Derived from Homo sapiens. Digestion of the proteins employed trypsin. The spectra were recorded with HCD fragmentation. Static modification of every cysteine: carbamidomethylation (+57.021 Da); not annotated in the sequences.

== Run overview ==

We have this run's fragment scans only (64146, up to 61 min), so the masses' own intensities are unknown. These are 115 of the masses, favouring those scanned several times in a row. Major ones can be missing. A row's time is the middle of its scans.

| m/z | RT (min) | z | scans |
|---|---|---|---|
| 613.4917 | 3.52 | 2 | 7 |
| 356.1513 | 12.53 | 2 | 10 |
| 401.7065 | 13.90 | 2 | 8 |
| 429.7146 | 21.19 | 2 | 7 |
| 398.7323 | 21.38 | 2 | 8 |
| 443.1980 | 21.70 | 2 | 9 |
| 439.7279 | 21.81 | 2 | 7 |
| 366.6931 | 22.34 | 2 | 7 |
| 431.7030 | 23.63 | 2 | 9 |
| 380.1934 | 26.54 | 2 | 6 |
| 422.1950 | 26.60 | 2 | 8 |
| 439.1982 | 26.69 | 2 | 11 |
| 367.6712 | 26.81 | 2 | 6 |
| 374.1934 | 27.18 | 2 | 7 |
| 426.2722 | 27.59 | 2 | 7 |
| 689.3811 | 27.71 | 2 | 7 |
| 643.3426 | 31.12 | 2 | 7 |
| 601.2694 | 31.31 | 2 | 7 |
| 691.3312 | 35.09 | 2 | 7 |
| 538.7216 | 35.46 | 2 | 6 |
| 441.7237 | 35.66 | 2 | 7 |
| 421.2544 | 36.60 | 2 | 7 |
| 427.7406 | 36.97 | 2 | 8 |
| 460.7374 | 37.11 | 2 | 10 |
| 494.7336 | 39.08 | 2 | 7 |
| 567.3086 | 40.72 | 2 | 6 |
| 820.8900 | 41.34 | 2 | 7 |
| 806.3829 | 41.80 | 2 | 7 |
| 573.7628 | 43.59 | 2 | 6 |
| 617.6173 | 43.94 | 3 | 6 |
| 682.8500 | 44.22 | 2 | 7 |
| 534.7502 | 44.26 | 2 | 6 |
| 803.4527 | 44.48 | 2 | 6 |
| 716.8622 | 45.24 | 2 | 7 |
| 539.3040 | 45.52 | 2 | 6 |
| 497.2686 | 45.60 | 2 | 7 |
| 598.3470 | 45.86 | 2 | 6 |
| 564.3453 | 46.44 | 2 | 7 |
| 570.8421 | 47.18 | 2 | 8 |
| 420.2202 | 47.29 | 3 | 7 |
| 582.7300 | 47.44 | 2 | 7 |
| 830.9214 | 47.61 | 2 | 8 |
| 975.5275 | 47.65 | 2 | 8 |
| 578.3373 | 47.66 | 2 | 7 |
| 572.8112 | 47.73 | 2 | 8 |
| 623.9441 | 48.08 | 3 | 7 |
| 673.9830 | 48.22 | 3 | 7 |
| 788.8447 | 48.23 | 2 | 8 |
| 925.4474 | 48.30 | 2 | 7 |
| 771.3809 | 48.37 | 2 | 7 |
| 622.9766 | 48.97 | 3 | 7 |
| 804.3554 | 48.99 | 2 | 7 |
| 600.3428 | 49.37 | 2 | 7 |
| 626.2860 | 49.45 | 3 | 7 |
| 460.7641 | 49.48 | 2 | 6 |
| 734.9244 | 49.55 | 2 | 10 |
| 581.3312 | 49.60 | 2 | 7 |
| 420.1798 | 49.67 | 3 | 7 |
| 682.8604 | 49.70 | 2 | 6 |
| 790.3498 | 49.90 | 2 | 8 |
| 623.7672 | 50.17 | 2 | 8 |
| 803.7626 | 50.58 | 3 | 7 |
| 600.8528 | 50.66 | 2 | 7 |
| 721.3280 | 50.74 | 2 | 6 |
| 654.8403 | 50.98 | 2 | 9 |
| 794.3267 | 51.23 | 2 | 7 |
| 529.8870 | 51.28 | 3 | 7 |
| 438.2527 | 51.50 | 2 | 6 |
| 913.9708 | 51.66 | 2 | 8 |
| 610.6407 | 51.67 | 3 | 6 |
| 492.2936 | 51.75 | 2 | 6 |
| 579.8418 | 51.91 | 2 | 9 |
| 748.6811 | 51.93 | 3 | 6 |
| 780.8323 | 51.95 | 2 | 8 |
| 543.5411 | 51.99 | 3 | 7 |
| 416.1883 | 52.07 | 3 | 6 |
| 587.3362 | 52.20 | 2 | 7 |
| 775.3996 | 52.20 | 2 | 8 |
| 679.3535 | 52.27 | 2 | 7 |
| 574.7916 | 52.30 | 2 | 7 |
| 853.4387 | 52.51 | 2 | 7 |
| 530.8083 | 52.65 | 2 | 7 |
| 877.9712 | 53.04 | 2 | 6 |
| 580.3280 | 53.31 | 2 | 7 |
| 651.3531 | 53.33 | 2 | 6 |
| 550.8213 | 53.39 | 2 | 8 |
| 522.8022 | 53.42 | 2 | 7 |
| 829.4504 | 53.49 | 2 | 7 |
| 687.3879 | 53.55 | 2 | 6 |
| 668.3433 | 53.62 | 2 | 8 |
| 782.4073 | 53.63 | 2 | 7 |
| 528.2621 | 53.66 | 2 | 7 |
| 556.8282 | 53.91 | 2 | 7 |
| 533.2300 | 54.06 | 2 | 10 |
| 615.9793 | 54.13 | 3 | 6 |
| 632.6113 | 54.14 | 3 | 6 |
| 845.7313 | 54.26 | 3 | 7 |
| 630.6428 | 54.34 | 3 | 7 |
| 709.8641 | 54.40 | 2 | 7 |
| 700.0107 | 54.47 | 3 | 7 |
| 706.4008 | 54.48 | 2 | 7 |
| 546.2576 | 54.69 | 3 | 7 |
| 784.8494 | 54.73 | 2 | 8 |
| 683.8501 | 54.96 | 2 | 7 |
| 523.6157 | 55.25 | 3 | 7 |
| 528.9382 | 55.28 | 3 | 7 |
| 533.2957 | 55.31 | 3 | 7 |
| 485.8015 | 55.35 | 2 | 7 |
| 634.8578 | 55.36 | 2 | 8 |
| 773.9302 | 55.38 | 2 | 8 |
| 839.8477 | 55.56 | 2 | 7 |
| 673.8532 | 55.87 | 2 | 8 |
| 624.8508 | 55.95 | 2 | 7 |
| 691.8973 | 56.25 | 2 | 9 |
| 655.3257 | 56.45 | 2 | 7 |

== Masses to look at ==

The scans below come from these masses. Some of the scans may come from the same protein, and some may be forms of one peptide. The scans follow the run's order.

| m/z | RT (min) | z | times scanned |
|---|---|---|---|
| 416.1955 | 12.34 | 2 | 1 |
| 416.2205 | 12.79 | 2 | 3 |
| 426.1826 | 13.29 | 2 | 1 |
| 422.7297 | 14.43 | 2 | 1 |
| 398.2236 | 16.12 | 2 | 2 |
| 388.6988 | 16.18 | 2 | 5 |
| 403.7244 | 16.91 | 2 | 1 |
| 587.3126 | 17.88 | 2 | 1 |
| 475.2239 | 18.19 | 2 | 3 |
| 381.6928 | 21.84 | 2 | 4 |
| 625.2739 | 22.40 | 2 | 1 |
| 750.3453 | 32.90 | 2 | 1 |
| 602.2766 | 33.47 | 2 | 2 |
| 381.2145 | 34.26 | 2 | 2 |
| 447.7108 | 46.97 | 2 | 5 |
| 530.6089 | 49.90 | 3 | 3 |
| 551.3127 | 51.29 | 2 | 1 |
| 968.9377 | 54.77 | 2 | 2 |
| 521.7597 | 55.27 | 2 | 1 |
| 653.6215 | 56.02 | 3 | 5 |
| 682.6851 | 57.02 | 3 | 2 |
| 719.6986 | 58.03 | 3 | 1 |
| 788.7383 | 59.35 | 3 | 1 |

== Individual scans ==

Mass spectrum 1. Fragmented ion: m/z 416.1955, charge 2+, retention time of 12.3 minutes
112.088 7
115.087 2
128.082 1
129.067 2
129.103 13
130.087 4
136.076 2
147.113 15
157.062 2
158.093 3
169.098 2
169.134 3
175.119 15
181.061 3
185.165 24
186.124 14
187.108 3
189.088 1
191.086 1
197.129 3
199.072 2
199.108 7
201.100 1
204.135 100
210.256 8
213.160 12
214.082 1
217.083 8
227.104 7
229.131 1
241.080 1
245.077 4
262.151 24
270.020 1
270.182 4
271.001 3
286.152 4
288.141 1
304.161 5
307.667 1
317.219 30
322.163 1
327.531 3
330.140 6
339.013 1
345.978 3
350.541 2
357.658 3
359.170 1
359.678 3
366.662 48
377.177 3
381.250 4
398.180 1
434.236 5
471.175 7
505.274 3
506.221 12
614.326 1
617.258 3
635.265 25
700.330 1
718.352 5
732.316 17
Ions assigned:
| m/z | ion |
|---|---|
| 366.662 | y6^2 |
| 635.265 | y5 |
| 262.151 | y2 |
| 732.316 | y6 |
| 175.119 | y1 |
| 506.221 | y4 |
| 112.088 | immonium R-NH3 |
| 471.175 | internal-PEED |
| 197.129 | b2 |
| 158.093 | y1-NH3 |
| 169.134 | a2 |
| 357.658 | y6-H2O^2 |
| 617.258 | y5-H2O |
| 377.177 | y3 |
| 359.170 | y3-H2O |
Rank 1: VPEEDSR (prob. 99%)
From: Protein HEXIM1 (HEXIM1, O94992)

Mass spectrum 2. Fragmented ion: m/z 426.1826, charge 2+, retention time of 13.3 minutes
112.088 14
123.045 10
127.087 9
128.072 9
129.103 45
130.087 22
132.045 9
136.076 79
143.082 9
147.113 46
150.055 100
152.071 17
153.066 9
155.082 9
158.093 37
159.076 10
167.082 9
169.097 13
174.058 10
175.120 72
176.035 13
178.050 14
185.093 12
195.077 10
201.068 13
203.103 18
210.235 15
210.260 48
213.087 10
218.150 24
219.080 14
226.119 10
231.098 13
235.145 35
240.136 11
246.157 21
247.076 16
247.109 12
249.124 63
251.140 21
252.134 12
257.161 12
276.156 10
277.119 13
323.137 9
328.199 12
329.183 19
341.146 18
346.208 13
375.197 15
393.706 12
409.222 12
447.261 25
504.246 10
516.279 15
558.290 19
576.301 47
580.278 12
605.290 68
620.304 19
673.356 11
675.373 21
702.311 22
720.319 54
Ions assigned:
| m/z | ion |
|---|---|
| 175.120 | y1 |
| 605.290 | y5 |
| 720.319 | y6 |
| 158.093 | y1-NH3 |
| 702.311 | y6-H2O |
| 246.157 | y2 |
| 247.076 | b2 |
| 375.197 | y3 |
| 112.088 | immonium R-NH3 |
| 219.080 | a2 |
| 504.246 | y4 |
Rank 1: MDTEEAR (prob. 99%)
From: RNA-binding protein PNO1 (PNO1, Q9NRX1)

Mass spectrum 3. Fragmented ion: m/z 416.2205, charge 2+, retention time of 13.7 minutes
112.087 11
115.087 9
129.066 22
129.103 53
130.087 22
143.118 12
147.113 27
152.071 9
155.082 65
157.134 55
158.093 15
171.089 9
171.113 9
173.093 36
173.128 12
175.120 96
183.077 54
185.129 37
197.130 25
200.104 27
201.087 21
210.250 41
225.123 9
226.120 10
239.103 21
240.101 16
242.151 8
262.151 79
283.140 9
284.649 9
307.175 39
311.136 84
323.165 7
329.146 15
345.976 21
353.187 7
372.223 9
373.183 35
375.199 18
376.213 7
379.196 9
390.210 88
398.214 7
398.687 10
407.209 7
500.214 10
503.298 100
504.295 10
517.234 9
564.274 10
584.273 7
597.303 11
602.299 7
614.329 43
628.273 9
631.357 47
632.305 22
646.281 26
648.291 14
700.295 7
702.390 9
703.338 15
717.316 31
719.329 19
Ions assigned:
| m/z | ion |
|---|---|
| 503.298 | y4 |
| 175.120 | y1 |
| 390.210 | y3 |
| 311.136 | b3-H2O |
| 262.151 | y2 |
| 183.077 | b2-H2O |
| 631.357 | y5 |
| 614.329 | y5-NH3 |
| 307.175 | y5-H2O^2 |
| 173.093 | a2 |
| 373.183 | y3-NH3 |
| 200.104 | internal-AQ |
| 201.087 | b2 |
| 329.146 | b3 |
| 158.093 | y1-NH3 |
| 112.087 | immonium R-NH3 |
| 702.390 | y6 |
| 242.151 | internal-QL |
Rank 1: EAQLQSR (prob. 99%)
From: Large ribosomal subunit protein mL55 (MRPL55, Q7Z7F7)

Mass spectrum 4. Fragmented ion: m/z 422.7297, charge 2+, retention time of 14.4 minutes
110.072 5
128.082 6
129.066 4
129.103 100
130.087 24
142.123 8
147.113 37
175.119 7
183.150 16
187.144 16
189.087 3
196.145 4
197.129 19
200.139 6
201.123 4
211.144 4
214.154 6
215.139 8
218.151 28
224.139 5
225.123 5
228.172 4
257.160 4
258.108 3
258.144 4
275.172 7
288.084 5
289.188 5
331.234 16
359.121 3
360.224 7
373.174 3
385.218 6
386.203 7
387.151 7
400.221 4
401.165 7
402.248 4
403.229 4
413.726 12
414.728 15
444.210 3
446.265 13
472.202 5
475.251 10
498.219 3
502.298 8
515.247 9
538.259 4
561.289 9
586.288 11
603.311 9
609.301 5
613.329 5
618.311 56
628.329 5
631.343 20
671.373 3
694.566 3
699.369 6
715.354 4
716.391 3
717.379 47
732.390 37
Ions assigned:
| m/z | ion |
|---|---|
| 129.103 | y1-H2O |
| 147.113 | y1 |
| 218.151 | y2 |
| 130.087 | y1-NH3 |
| 413.726 | precursor-H2O^2 |
| 586.288 | y6-NH3 |
| 475.251 | y5 |
| 603.311 | y6 |
| 360.224 | y4 |
| 699.369 | y7-NH3 |
| 200.139 | y2-H2O |
| 214.154 | a2 |
| 289.188 | y3 |
| 609.301 | b6-H2O |
| 225.123 | b2-NH3 |
| 224.139 | b2-H2O |
| 201.123 | y2-NH3 |
| 538.259 | b5-H2O |
| 716.391 | y7 |
| 258.108 | internal-DAA |
Rank 1: QLQDAAAK (prob. 99%)
From: Small ribosomal subunit protein uS11m (MRPS11, P82912)

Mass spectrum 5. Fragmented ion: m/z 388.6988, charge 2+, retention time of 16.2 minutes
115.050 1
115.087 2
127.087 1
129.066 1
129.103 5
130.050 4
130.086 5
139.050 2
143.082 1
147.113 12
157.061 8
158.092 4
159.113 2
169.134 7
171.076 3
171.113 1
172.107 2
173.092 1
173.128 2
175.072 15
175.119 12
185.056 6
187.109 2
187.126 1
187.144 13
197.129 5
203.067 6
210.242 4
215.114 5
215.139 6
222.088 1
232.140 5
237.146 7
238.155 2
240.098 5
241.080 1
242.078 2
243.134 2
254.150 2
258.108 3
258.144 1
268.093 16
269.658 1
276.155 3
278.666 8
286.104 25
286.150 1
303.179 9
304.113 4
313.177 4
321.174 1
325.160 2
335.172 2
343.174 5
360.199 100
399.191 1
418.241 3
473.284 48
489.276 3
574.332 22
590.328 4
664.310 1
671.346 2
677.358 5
Ions assigned:
| m/z | ion |
|---|---|
| 360.199 | y4 |
| 473.284 | y5 |
| 286.104 | b3-H2O |
| 574.332 | y6 |
| 175.072 | a2 |
| 187.144 | internal-TL-CO |
| 175.119 | y1 |
| 303.179 | y3 |
| 278.666 | y6-H2O^2 |
| 237.146 | y5^2 |
| 203.067 | b2 |
| 215.139 | internal-TL |
| 185.056 | b2-H2O |
| 197.129 | internal-TL-H2O |
| 215.114 | y2-NH3 |
| 232.140 | y2 |
| 343.174 | y4-NH3 |
| 158.092 | y1-NH3 |
| 304.113 | b3 |
| 399.191 | b4-H2O |
| 129.066 | internal-GA |
| 171.113 | internal-LG |
| 286.150 | y3-NH3 |
Rank 1: DSTLGAGR (prob. 99%)
From: RNA-binding protein NOB1 (NOB1, Q9ULX3)

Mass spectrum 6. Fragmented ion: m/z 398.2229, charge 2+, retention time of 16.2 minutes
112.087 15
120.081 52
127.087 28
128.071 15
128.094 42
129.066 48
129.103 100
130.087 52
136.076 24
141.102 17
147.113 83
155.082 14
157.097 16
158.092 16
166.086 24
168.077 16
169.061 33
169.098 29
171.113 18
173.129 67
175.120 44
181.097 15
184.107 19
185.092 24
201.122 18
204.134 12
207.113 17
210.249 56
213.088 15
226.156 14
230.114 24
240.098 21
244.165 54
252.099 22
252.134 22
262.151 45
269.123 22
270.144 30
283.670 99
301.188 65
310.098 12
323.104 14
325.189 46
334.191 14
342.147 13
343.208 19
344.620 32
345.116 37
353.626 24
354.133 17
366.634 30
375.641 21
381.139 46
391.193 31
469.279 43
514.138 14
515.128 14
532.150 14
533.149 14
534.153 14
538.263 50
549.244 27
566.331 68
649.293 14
Ions assigned:
| m/z | ion |
|---|---|
| 129.103 | y1-H2O |
| 283.670 | y6^2 |
| 147.113 | y1 |
| 566.331 | y6 |
| 301.188 | y3 |
| 130.087 | y1-NH3 |
| 129.066 | b2 |
| 325.189 | y7-H2O^2 |
| 469.279 | y5 |
| 270.144 | internal-ATP |
| 230.114 | b3 |
| 252.134 | internal-PPG |
| 334.191 | y7^2 |
| 204.134 | y2 |
Rank 1: GATPAPPGK (prob. 70%)
From: Treacle protein (TCOF1, Q13428), if the peptide is right

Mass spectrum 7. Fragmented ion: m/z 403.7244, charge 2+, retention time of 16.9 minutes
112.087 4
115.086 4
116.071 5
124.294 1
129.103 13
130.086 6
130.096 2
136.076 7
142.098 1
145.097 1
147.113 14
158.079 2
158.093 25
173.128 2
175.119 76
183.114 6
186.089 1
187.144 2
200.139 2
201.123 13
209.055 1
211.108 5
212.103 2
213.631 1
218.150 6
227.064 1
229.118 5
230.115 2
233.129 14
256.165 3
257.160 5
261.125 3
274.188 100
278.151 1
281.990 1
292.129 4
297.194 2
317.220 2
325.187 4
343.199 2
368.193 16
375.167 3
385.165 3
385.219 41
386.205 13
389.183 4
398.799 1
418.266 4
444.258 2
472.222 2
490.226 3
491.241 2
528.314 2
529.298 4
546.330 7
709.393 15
Ions assigned:
| m/z | ion |
|---|---|
| 233.129 | a2 |
| 147.113 | y1 |
| 129.103 | y1-H2O |
| 201.123 | y2-NH3 |
| 546.330 | y5 |
| 130.086 | y1-NH3 |
| 218.150 | y2 |
| 325.187 | b3-CH4SO |
| 529.298 | y5-NH3 |
| 418.266 | y4 |
| 389.183 | b3 |
| 490.226 | b4 |
| 261.125 | b2 |
| 472.222 | b4-H2O |
| 528.314 | y5-H2O |
| 200.139 | y2-H2O |
| 317.220 | y3 |
Rank 1: M[Oxidation]LQTVAK (prob. 90%)
From: Myosin light polypeptide 6 (MYL6, P60660) (or a close relative)

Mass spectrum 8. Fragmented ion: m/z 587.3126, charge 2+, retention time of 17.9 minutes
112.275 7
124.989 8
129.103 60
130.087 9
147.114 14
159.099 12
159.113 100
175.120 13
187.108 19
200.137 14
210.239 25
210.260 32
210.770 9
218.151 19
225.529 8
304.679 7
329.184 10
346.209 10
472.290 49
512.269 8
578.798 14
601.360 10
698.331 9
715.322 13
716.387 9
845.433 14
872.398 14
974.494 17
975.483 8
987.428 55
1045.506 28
Ions assigned:
| m/z | ion |
|---|---|
| 129.103 | y1-H2O |
| 1045.506 | y10 |
| 218.151 | y2 |
| 974.494 | y9 |
| 147.114 | y1 |
| 200.137 | b2 |
| 578.798 | precursor-NH3^2 |
| 845.433 | y8 |
| 715.322 | b7 |
| 329.184 | b3 |
| 601.360 | y6 |
| 346.209 | y3 |
| 716.387 | y7 |
| 130.087 | y1-NH3 |
Rank 1: KAEEDAALQAK (prob. 99%)
From: Treacle protein (TCOF1, Q13428)

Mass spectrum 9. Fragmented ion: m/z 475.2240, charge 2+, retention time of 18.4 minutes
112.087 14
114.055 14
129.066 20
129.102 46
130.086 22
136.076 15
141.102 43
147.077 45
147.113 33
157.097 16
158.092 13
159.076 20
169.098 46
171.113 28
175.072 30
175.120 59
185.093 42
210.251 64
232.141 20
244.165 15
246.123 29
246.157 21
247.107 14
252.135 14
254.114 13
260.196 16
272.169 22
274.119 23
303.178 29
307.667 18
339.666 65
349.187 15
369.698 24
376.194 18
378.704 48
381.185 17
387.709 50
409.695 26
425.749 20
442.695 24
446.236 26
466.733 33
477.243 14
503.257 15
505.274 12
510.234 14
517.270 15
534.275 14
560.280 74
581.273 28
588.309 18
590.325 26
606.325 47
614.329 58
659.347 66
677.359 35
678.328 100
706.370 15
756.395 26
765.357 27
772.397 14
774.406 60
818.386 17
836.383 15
Ions assigned:
| m/z | ion |
|---|---|
| 678.328 | y7 |
| 339.666 | y7^2 |
| 129.102 | y1-H2O |
| 185.093 | b2 |
| 147.113 | y1 |
| 765.357 | y8 |
| 409.695 | y9-H2O^2 |
| 130.086 | y1-NH3 |
| 818.386 | y9-H2O |
| 157.097 | a2 |
| 836.383 | y9 |
| 114.055 | b1 |
| 477.243 | y4 |
| 534.275 | y5 |
| 254.114 | b3-H2O |
Rank 1: [Acetyl]-AASGSGMAQK (prob. 99%)
From: COP9 signalosome complex subunit 5 (COPS5, Q92905)

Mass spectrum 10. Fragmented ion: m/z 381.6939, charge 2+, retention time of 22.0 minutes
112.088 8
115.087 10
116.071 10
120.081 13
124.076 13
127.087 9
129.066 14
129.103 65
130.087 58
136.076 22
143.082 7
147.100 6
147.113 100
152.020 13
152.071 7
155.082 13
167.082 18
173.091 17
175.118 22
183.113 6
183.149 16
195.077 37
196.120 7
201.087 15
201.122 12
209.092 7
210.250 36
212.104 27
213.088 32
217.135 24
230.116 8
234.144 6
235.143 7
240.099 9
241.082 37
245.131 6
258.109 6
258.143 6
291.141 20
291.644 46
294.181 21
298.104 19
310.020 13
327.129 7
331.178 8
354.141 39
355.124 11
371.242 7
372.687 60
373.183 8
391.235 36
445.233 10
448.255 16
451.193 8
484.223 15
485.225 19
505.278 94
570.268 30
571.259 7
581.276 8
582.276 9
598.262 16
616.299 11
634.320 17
Ions assigned:
| m/z | ion |
|---|---|
| 147.113 | y1 |
| 505.278 | y5 |
| 129.103 | y1-H2O |
| 372.687 | precursor-H2O^2 |
| 130.087 | y1-NH3 |
| 354.141 | b4-H2O |
| 241.082 | b2-NH3 |
| 391.235 | y3 |
| 212.104 | internal-GGP |
| 217.135 | internal-PF-CO |
| 294.181 | y2 |
| 298.104 | b3-NH3 |
| 634.320 | y6 |
| 448.255 | y4 |
| 598.262 | b6-H2O |
| 120.081 | immonium F |
| 155.082 | internal-GP |
| 355.124 | b4-NH3 |
| 127.087 | internal-GP-CO |
| 240.099 | b2-H2O |
| 230.116 | a2 |
| 373.183 | precursor-NH3^2 |
| 451.193 | b5-H2O |
| 245.131 | internal-PF |
| 258.109 | b2 |
Rank 1: QEGGPFK (prob. 99%)
From: Large ribosomal subunit protein bL32m (MRPL32, Q9BYC8)

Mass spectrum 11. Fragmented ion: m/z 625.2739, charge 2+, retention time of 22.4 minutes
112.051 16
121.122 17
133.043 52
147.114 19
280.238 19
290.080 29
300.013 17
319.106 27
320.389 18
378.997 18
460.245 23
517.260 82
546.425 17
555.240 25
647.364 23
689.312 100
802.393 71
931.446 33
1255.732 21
Ions assigned:
| m/z | ion |
|---|---|
| 689.312 | y7 |
| 517.260 | y5 |
| 802.393 | y8 |
| 133.043 | immonium C(cam) |
| 931.446 | y9 |
| 290.080 | internal-CE |
| 319.106 | b3 |
| 460.245 | y4 |
| 147.114 | y1 |
Rank 1: TGCELGDGPDTK (prob. 99%)
From: P antigen family member 1 (PAGE1, O75459)

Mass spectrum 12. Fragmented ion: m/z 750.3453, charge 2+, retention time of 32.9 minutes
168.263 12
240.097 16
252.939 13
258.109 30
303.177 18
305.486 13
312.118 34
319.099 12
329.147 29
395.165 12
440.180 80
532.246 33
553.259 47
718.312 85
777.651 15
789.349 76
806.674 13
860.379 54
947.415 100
Ions assigned:
| m/z | ion |
|---|---|
| 947.415 | y11 |
| 718.312 | y8 |
| 440.180 | b4 |
| 789.349 | y9 |
| 860.379 | y10 |
| 553.259 | b5 |
| 312.118 | b3 |
| 532.246 | y6 |
| 258.109 | internal-EQ |
| 329.147 | internal-AEQ |
| 303.177 | y3 |
| 240.097 | internal-EQ-H2O |
Rank 1: [Gln->pyro-Glu]-QAEQLSAAGEGGDAGR (prob. 99%)
From: RNA-binding protein PNO1 (PNO1, Q9NRX1)

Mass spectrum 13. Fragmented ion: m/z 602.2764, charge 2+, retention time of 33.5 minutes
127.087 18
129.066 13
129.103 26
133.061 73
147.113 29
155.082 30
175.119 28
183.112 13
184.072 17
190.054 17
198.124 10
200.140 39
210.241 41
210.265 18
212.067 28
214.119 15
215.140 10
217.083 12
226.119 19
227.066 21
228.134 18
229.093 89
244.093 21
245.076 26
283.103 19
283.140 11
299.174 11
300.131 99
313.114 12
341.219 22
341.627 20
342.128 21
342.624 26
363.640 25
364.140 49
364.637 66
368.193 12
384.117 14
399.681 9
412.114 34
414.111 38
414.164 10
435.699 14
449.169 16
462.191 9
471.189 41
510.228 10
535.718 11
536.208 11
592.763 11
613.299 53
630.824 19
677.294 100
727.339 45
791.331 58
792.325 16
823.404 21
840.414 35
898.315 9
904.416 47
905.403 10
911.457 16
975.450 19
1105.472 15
Ions assigned:
| m/z | ion |
|---|---|
| 677.294 | y5 |
| 300.131 | b3 |
| 229.093 | b2 |
| 791.331 | y6 |
| 613.299 | y5-CH4SO |
| 904.416 | y7 |
| 727.339 | y6-CH4SO |
| 175.119 | y1 |
| 212.067 | b2-NH3 |
| 283.103 | b3-NH3 |
| 975.450 | y8 |
| 911.457 | y8-CH4SO |
| 299.174 | internal-NAL |
| 510.228 | b5-NH3 |
Rank 1: NNALNPEEM[Oxidation]R (prob. 99%)
From: Importin subunit alpha-7 (KPNA6, O60684)

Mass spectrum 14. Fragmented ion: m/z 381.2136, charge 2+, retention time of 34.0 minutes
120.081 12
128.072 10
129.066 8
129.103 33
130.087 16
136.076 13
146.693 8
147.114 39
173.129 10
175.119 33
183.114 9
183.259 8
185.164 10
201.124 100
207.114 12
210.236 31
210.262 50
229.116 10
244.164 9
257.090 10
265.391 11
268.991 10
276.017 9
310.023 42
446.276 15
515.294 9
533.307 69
Ions assigned: no assignments
Rank 1: no peptide assigned

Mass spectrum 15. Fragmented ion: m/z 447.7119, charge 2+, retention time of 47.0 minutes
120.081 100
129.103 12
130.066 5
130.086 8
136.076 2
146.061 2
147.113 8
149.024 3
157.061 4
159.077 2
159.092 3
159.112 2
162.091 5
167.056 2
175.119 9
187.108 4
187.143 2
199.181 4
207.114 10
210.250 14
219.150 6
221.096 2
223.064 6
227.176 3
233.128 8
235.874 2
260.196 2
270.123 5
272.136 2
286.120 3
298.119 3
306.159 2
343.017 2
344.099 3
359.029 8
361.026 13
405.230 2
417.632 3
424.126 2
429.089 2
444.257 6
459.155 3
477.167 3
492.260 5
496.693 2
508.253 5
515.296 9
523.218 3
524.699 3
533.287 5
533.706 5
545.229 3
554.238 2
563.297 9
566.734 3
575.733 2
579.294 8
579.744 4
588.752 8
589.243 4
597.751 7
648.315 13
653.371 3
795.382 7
Ions assigned:
| m/z | ion |
|---|---|
| 175.119 | y1 |
| 579.294 | y5 |
| 492.260 | y4 |
| 298.119 | b2-H2O |
| 159.092 | immonium W |
| 306.159 | y2 |
| 405.230 | y3 |
Rank 1: EWSSVMR (prob. 90%)
From: Insulin-induced gene 2 protein (INSIG2, Q9Y5U4)

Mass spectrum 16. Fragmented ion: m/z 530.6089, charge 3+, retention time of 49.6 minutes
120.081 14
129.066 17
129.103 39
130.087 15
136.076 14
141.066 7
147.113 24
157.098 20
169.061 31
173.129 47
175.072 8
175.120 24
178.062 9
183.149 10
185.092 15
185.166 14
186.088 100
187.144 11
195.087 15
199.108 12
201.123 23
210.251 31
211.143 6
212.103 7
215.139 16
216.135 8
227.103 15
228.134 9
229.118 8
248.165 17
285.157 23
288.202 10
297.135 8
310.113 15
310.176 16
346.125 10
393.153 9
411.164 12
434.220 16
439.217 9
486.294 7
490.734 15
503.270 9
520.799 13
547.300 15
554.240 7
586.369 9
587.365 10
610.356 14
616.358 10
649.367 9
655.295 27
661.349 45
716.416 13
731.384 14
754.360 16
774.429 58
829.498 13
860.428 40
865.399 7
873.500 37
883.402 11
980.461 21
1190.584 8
Ions assigned:
| m/z | ion |
|---|---|
| 129.103 | y1-H2O |
| 655.295 | y5 |
| 147.113 | y1 |
| 980.461 | y8 |
| 157.098 | a2 |
| 310.176 | y2 |
| 754.360 | y6 |
| 130.087 | y1-NH3 |
| 185.092 | b2 |
| 490.734 | y8^2 |
| 610.356 | b6 |
| 136.076 | immonium Y |
| 883.402 | y7 |
| 346.125 | internal-TDE |
| 439.217 | y3 |
| 1190.584 | y10 |
| 865.399 | y7-H2O |
| 554.240 | y4 |
Rank 1: SPSKPLPEVTDEYK (prob. 99%)
From: Lupus La protein (SSB, P05455)

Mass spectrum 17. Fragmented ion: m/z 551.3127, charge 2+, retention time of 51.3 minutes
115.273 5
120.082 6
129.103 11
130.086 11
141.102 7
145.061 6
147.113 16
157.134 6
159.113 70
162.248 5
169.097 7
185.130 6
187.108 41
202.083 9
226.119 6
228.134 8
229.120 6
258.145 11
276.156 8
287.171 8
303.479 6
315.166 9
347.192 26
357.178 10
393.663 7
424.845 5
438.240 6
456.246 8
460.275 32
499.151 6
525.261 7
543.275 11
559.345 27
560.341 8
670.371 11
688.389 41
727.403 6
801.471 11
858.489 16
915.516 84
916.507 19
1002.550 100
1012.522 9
Ions assigned:
| m/z | ion |
|---|---|
| 1002.550 | y10 |
| 915.516 | y9 |
| 159.113 | a2 |
| 688.389 | y6 |
| 187.108 | b2 |
| 460.275 | y4 |
| 559.345 | y5 |
| 347.192 | y3 |
| 858.489 | y8 |
| 147.113 | y1 |
| 801.471 | y7 |
| 258.145 | y2-H2O |
| 543.275 | b6 |
| 129.103 | y1-H2O |
| 670.371 | y6-H2O |
| 130.086 | y1-NH3 |
| 357.178 | internal-GGLE |
| 315.166 | internal-SGGL |
| 202.083 | internal-SGG |
| 228.134 | internal-GGL |
| 276.156 | y2 |
| 169.097 | b2-H2O |
| 525.261 | b6-H2O |
| 229.120 | internal-EV |
| 185.130 | internal-LA |
| 226.119 | b3-H2O |
| 145.061 | internal-SG |
| 157.134 | internal-LA-CO |
Rank 1: VSGGLEVLAEK (prob. 99%)
From: Acidic leucine-rich nuclear phosphoprotein 32 family member A (ANP32A, P39687) (or a close relative)

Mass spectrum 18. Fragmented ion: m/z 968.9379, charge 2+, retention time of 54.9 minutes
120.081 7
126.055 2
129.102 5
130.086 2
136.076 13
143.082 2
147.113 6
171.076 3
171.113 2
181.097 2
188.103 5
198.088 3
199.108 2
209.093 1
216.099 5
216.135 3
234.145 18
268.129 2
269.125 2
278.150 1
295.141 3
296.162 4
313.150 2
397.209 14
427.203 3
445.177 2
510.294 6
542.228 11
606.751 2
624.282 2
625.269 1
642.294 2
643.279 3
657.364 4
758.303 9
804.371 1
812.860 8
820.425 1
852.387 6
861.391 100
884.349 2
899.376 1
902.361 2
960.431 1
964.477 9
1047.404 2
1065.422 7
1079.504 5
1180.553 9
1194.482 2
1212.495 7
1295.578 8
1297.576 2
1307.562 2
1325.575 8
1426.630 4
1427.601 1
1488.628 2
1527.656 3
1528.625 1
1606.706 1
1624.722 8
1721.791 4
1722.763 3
Ions assigned:
| m/z | ion |
|---|---|
| 861.391 | y15^2 |
| 234.145 | y2 |
| 397.209 | y3 |
| 136.076 | immonium Y |
| 542.228 | internal-PPTMD |
| 964.477 | y8 |
| 1180.553 | y10 |
| 1295.578 | y11 |
| 1624.722 | y14 |
| 812.860 | y14^2 |
| 120.081 | immonium F |
| 852.387 | y15-H2O^2 |
| 147.113 | y1 |
| 510.294 | y4 |
| 188.103 | a2 |
| 1079.504 | y9 |
| 216.099 | b2 |
| 129.102 | y1-H2O |
| 296.162 | internal-TPP |
| 657.364 | y5 |
| 1426.630 | y12 |
| 1721.791 | y15 |
| 198.088 | b2-H2O |
| 427.203 | internal-PPTM |
| 295.141 | b3-H2O |
| 1527.656 | y13 |
| 216.135 | y2-H2O |
| 643.279 | internal-PPTMDT |
| 130.086 | y1-NH3 |
| 181.097 | internal-TP-H2O |
| 445.177 | internal-PTMD |
| 171.113 | internal-TP-CO |
| 199.108 | internal-TP |
| 624.282 | b6-H2O |
| 313.150 | b3 |
| 642.294 | b6 |
| 625.269 | b6-NH3 |
| 1606.706 | y14-H2O |
| 820.425 | y6 |
| 960.431 | precursor-NH3^2 |
| 278.150 | internal-TPP-H2O |
Rank 1: NTPPTMDTDGSYFLYSK (prob. 99%)

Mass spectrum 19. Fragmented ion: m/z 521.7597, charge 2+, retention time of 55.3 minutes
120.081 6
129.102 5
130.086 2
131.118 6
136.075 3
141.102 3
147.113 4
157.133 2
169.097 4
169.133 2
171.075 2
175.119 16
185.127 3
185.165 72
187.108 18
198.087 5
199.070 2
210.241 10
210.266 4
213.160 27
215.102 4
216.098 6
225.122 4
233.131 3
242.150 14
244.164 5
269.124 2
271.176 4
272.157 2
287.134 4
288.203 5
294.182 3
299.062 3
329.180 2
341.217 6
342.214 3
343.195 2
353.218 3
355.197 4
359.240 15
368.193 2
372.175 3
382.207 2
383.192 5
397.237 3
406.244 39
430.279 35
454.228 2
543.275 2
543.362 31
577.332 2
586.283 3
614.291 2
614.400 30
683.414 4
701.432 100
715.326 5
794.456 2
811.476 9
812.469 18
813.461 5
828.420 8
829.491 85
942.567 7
Ions assigned:
| m/z | ion |
|---|---|
| 187.108 | a2 |
| 828.420 | y6 |
| 120.081 | immonium F |
| 715.326 | y5 |
| 129.102 | y1-H2O |
| 147.113 | y1 |
| 215.102 | b2 |
| 294.182 | y2 |
| 586.283 | b5 |
| 136.075 | immonium Y |
| 130.086 | y1-NH3 |
Rank 1: DVIEEYFK (prob. 90%)
From: Small ribosomal subunit protein eS12 (RPS12, P25398)
Likely interfering peptide: VLQSALAAIR, charge 2, m/z 521.33; its peaks: y1 175.119, b2 213.160, y2 288.203, b3 341.217, y3 359.240, y4 430.279, y5 543.362, y6 614.400, b7 683.414, y7 701.432, y8 829.491

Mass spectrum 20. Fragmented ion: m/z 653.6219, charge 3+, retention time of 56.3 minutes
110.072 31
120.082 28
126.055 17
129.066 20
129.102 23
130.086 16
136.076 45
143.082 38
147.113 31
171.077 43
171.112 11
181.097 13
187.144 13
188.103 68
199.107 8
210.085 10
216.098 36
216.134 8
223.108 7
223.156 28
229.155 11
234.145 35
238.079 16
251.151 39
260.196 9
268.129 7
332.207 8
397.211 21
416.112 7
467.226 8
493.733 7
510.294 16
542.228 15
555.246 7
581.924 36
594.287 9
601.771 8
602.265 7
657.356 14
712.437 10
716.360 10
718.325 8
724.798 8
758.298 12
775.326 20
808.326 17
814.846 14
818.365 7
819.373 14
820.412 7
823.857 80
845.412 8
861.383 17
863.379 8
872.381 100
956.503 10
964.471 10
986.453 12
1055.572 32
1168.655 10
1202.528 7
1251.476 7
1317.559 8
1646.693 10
Relative to scan 18, this peptide measures about 21.98 Da heavier. Shared peaks include that scan's b2, y1, y2, y3, y4, y5, y6 and y8. Shifted by that mass, divided by the ion's charge: that scan's y10 to 1202.528, y11 to 1317.559, y14 to 1646.693, y14^2 to 823.857, y15^2 to 872.381.
Ions assigned:
| m/z | ion |
|---|---|
| 872.381 | y15^2 |
| 823.857 | y14^2 |
| 188.103 | a2 |
| 136.076 | immonium Y |
| 581.924 | y15^3 |
| 216.098 | b2 |
| 234.145 | y2 |
| 147.113 | y1 |
| 120.082 | immonium F |
| 129.102 | y1-H2O |
| 397.211 | y3 |
| 775.326 | y13^2 |
| 130.086 | y1-NH3 |
| 510.294 | y4 |
| 542.228 | internal-PPTMD |
| 657.356 | y5 |
| 814.846 | y14-H2O^2 |
| 1646.693 | y14 |
| 964.471 | y8 |
| 863.379 | y15-H2O^2 |
| 601.771 | y10^2 |
| 1317.559 | y11 |
| 216.134 | y2-H2O |
| 199.107 | y3^2 |
| 724.798 | y12^2 |
| 1202.528 | y10 |
| 820.412 | y6 |
Rank 1: NTPPTMDTDGSYFLYSK with a sodium ion in place of a proton (+21.982 Da) (unlocalised) (prob. 90%)

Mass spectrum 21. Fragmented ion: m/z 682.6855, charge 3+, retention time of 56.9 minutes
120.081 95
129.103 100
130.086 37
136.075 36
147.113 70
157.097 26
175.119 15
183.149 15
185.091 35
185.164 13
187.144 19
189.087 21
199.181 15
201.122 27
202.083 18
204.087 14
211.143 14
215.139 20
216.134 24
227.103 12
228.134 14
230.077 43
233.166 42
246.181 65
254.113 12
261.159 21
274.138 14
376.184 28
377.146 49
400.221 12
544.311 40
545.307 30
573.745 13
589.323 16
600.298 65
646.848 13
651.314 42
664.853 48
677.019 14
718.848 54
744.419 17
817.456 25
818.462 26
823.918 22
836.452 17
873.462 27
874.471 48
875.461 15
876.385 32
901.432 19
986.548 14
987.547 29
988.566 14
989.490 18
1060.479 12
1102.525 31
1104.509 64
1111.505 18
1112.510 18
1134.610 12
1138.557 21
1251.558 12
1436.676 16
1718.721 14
Against scan 16, this peptide measures about 456.23 Da heavier. The peaks in common include scan 16's b2 and y1. Shifted by that mass, divided by the ion's charge: scan 16's y8 to 1436.676 (y12 here), y8^2 to 718.848 (y12^2 here).
Ions assigned:
| m/z | ion |
|---|---|
| 129.103 | y1-H2O |
| 147.113 | y1 |
| 246.181 | y2 |
| 718.848 | y12^2 |
| 130.086 | y1-NH3 |
| 136.075 | immonium Y |
| 185.091 | b2 |
| 157.097 | a2 |
| 823.918 | y14^2 |
| 836.452 | b8 |
| 1436.676 | y12 |
| 677.019 | precursor-NH3^3 |
| 254.113 | b3-H2O |
| 400.221 | b4 |
Rank 1: SPSKPLPEVTDEYKNDVK (prob. 90%)
From: Lupus La protein (SSB, P05455)

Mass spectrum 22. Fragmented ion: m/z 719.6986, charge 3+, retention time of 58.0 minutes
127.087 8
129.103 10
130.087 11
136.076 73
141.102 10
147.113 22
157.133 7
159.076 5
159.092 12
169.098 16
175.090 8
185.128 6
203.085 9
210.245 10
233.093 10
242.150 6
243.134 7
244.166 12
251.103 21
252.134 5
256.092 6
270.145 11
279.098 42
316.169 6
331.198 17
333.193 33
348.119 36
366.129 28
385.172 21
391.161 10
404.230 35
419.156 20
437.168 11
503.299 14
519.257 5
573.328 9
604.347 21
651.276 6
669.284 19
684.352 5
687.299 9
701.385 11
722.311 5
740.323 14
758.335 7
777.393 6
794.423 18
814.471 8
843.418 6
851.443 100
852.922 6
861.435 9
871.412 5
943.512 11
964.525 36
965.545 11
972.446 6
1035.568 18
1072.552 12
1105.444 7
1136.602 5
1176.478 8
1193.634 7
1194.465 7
Ions assigned:
| m/z | ion |
|---|---|
| 147.113 | y1 |
| 331.198 | y3 |
| 244.166 | y2 |
| 1072.552 | y9 |
| 943.512 | y8 |
| 130.087 | y1-NH3 |
| 701.385 | y6 |
| 129.103 | y1-H2O |
| 203.085 | b2 |
| 573.328 | y5 |
| 814.471 | y7 |
| 175.090 | a2 |
| 972.446 | b9 |
| 316.169 | b3 |
| 684.352 | y6-NH3 |
Rank 1: AMLEAQQEALEELQLESPK (prob. 99%)
From: Large ribosomal subunit protein mL40 (MRPL40, Q9NQ50)

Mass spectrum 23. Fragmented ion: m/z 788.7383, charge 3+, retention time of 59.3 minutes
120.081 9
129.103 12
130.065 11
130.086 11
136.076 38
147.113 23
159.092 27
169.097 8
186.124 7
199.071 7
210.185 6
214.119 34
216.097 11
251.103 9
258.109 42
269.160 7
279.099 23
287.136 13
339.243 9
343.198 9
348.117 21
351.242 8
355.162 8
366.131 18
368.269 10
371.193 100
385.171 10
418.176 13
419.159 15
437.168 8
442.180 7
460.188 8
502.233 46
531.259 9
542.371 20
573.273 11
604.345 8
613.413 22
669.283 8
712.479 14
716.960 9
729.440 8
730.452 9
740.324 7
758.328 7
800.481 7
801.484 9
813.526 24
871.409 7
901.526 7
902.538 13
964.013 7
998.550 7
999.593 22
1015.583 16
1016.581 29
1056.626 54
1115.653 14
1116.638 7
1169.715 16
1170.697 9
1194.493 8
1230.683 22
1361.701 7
Ions assigned:
| m/z | ion |
|---|---|
| 1016.581 | y9 M+1 |
| 147.113 | y1 |
| 1015.583 | y9 |
| 129.103 | y1-H2O |
| 130.086 | y1-NH3 |
| 801.484 | y7 M+1 |
| 729.440 | y6 |
| 800.481 | y7 |
| 998.550 | y9-NH3 |
| 901.526 | y8 |
Rank 1: MAEEGIAAGGVM[Oxidation]DVNTALQEVLK via the M+2 peak (prob. 30%); or M[Oxidation]AEEGIAAGGVMDVNTALQEVLK via the M+2 peak (prob. 25%)
The site of the modification is ambiguous.
From: Small ribosomal subunit protein eS12 (RPS12, P25398), if the peptide is right

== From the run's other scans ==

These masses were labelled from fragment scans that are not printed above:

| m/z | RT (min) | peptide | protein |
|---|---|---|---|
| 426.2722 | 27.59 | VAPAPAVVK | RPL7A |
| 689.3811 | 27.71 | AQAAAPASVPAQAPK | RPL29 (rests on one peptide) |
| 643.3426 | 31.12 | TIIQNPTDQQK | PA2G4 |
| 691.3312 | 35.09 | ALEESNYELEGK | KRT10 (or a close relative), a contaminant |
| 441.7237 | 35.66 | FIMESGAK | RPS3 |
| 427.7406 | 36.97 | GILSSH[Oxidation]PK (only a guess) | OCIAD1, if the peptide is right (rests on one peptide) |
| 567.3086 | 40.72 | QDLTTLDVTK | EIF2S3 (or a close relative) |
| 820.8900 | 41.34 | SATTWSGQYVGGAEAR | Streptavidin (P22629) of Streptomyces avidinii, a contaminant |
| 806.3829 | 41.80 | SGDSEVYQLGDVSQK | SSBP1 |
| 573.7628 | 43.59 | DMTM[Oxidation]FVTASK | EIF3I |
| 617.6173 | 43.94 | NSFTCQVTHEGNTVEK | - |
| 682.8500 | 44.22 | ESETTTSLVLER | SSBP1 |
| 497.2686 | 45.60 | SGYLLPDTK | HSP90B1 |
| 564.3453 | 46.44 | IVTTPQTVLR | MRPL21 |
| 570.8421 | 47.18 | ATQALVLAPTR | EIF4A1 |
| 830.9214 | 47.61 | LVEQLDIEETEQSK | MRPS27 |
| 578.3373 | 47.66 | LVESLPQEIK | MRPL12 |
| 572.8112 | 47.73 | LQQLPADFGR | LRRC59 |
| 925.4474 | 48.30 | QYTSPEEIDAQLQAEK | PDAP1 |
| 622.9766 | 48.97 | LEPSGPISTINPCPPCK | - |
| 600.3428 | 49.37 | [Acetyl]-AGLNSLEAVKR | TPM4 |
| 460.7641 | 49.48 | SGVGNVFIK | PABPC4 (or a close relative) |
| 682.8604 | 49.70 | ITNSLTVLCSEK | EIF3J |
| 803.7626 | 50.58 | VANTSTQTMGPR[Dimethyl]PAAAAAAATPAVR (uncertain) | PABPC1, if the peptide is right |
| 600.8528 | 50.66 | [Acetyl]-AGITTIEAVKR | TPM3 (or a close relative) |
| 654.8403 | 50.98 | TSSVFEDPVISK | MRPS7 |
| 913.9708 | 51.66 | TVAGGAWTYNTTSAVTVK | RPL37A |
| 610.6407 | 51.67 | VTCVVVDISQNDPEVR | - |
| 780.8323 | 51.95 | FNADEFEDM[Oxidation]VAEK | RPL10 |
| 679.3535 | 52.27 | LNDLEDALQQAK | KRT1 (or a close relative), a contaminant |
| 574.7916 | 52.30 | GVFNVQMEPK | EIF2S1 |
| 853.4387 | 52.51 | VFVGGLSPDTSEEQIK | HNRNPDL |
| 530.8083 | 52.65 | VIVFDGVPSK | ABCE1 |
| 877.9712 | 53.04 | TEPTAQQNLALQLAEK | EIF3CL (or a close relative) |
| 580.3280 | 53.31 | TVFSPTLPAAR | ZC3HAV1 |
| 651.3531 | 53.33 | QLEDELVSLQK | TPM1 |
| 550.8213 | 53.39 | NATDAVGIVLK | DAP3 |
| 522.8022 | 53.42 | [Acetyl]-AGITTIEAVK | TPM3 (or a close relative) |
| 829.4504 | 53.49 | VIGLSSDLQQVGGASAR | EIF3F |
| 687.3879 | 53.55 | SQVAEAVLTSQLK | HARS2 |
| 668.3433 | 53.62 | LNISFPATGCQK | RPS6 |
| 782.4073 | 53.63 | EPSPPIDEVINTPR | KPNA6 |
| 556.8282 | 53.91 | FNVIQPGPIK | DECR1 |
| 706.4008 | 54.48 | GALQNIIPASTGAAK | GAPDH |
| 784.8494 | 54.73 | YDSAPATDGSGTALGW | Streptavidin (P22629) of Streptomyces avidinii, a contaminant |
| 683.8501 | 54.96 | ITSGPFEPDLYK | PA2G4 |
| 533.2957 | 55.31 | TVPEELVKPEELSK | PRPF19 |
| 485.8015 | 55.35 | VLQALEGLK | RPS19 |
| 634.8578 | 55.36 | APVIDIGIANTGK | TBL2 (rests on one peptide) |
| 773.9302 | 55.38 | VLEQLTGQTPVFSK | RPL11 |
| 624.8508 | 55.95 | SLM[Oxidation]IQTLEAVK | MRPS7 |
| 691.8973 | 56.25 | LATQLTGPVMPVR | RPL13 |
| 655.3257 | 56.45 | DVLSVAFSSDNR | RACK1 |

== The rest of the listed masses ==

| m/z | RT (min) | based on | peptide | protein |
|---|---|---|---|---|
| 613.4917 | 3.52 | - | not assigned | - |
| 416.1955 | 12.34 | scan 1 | VPEEDSR | HEXIM1 |
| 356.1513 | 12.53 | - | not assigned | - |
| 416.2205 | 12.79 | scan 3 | EAQLQSR | MRPL55 |
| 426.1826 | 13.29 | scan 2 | MDTEEAR | PNO1 |
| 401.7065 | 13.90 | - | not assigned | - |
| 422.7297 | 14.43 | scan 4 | QLQDAAAK | MRPS11 |
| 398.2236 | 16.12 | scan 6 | GATPAPPGK (uncertain) | TCOF1, if the peptide is right |
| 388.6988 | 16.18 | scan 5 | DSTLGAGR | NOB1 |
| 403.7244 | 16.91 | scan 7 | M[Oxidation]LQTVAK | MYL6 (or a close relative) |
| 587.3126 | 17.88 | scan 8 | KAEEDAALQAK | TCOF1 |
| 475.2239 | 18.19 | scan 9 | [Acetyl]-AASGSGMAQK | COPS5 |
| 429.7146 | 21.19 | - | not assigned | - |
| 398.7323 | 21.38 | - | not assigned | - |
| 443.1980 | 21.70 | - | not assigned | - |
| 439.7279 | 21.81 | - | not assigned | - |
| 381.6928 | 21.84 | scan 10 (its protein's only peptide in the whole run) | QEGGPFK | MRPL32 (rests on one peptide) |
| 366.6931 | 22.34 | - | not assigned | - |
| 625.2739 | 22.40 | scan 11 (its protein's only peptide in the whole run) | TGCELGDGPDTK | PAGE1 (rests on one peptide) |
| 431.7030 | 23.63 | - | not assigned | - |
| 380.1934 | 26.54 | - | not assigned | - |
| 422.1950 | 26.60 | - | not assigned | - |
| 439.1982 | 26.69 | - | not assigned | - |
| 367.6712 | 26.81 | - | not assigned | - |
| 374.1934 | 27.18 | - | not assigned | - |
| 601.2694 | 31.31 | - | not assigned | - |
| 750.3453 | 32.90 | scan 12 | [Gln->pyro-Glu]-QAEQLSAAGEGGDAGR | PNO1 |
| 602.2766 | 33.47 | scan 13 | NNALNPEEM[Oxidation]R | KPNA6 |
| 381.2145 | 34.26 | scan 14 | not assigned | - |
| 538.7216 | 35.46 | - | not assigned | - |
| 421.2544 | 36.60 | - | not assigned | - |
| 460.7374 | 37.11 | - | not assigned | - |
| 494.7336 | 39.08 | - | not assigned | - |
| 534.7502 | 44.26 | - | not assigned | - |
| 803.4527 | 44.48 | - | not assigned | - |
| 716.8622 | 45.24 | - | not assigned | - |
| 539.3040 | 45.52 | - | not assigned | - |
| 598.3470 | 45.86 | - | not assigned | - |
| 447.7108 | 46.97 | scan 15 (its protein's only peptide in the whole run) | EWSSVMR | INSIG2 (rests on one peptide) |
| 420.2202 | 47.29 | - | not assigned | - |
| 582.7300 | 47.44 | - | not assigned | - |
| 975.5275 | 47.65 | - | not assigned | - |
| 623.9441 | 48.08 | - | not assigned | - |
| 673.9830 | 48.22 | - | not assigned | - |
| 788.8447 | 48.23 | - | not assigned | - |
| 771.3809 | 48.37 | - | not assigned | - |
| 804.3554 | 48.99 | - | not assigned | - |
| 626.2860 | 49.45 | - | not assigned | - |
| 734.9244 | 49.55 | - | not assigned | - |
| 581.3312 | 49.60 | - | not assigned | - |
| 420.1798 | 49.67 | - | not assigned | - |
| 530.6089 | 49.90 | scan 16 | SPSKPLPEVTDEYK | SSB |
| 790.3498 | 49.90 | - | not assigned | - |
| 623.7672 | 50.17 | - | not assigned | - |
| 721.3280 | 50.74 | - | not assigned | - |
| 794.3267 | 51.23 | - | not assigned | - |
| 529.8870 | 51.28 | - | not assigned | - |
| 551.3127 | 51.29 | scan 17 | VSGGLEVLAEK | ANP32A (or a close relative) |
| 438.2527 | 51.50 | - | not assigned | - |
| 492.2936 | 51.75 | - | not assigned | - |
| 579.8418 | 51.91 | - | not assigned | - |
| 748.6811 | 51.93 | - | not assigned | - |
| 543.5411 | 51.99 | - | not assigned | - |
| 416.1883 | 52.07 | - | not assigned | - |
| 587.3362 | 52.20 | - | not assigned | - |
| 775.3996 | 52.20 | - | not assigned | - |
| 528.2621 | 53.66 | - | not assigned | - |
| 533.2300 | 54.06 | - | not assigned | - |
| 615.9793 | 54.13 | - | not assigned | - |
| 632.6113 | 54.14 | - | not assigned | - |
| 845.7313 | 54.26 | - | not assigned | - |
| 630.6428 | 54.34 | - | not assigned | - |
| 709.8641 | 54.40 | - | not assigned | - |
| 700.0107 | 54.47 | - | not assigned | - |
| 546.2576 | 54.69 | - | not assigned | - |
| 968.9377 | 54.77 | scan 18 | NTPPTMDTDGSYFLYSK | - |
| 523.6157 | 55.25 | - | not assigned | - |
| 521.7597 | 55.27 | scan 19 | DVIEEYFK | RPS12 |
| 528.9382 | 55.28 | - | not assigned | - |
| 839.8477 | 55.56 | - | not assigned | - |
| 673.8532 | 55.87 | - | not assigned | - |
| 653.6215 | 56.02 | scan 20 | NTPPTMDTDGSYFLYSK + a sodium ion in place of a proton (+21.982 Da) (site open) | - |
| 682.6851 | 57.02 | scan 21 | SPSKPLPEVTDEYKNDVK | SSB |
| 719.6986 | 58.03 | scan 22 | AMLEAQQEALEELQLESPK | MRPL40 |
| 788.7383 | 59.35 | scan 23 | MAEEGIAAGGVM[Oxidation]DVNTALQEVLK via the M+2 peak (only a guess) | RPS12, if the peptide is right |

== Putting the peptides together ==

- Scans 2 and 12: 2 peptides of RNA-binding protein PNO1 (PNO1, Q9NRX1). These scans cover residues 31-53 of its 252 residues.
- Scans 16 and 21: 2 peptides of Lupus La protein (SSB, P05455). These scans cover residues 92-109 of its 408 residues.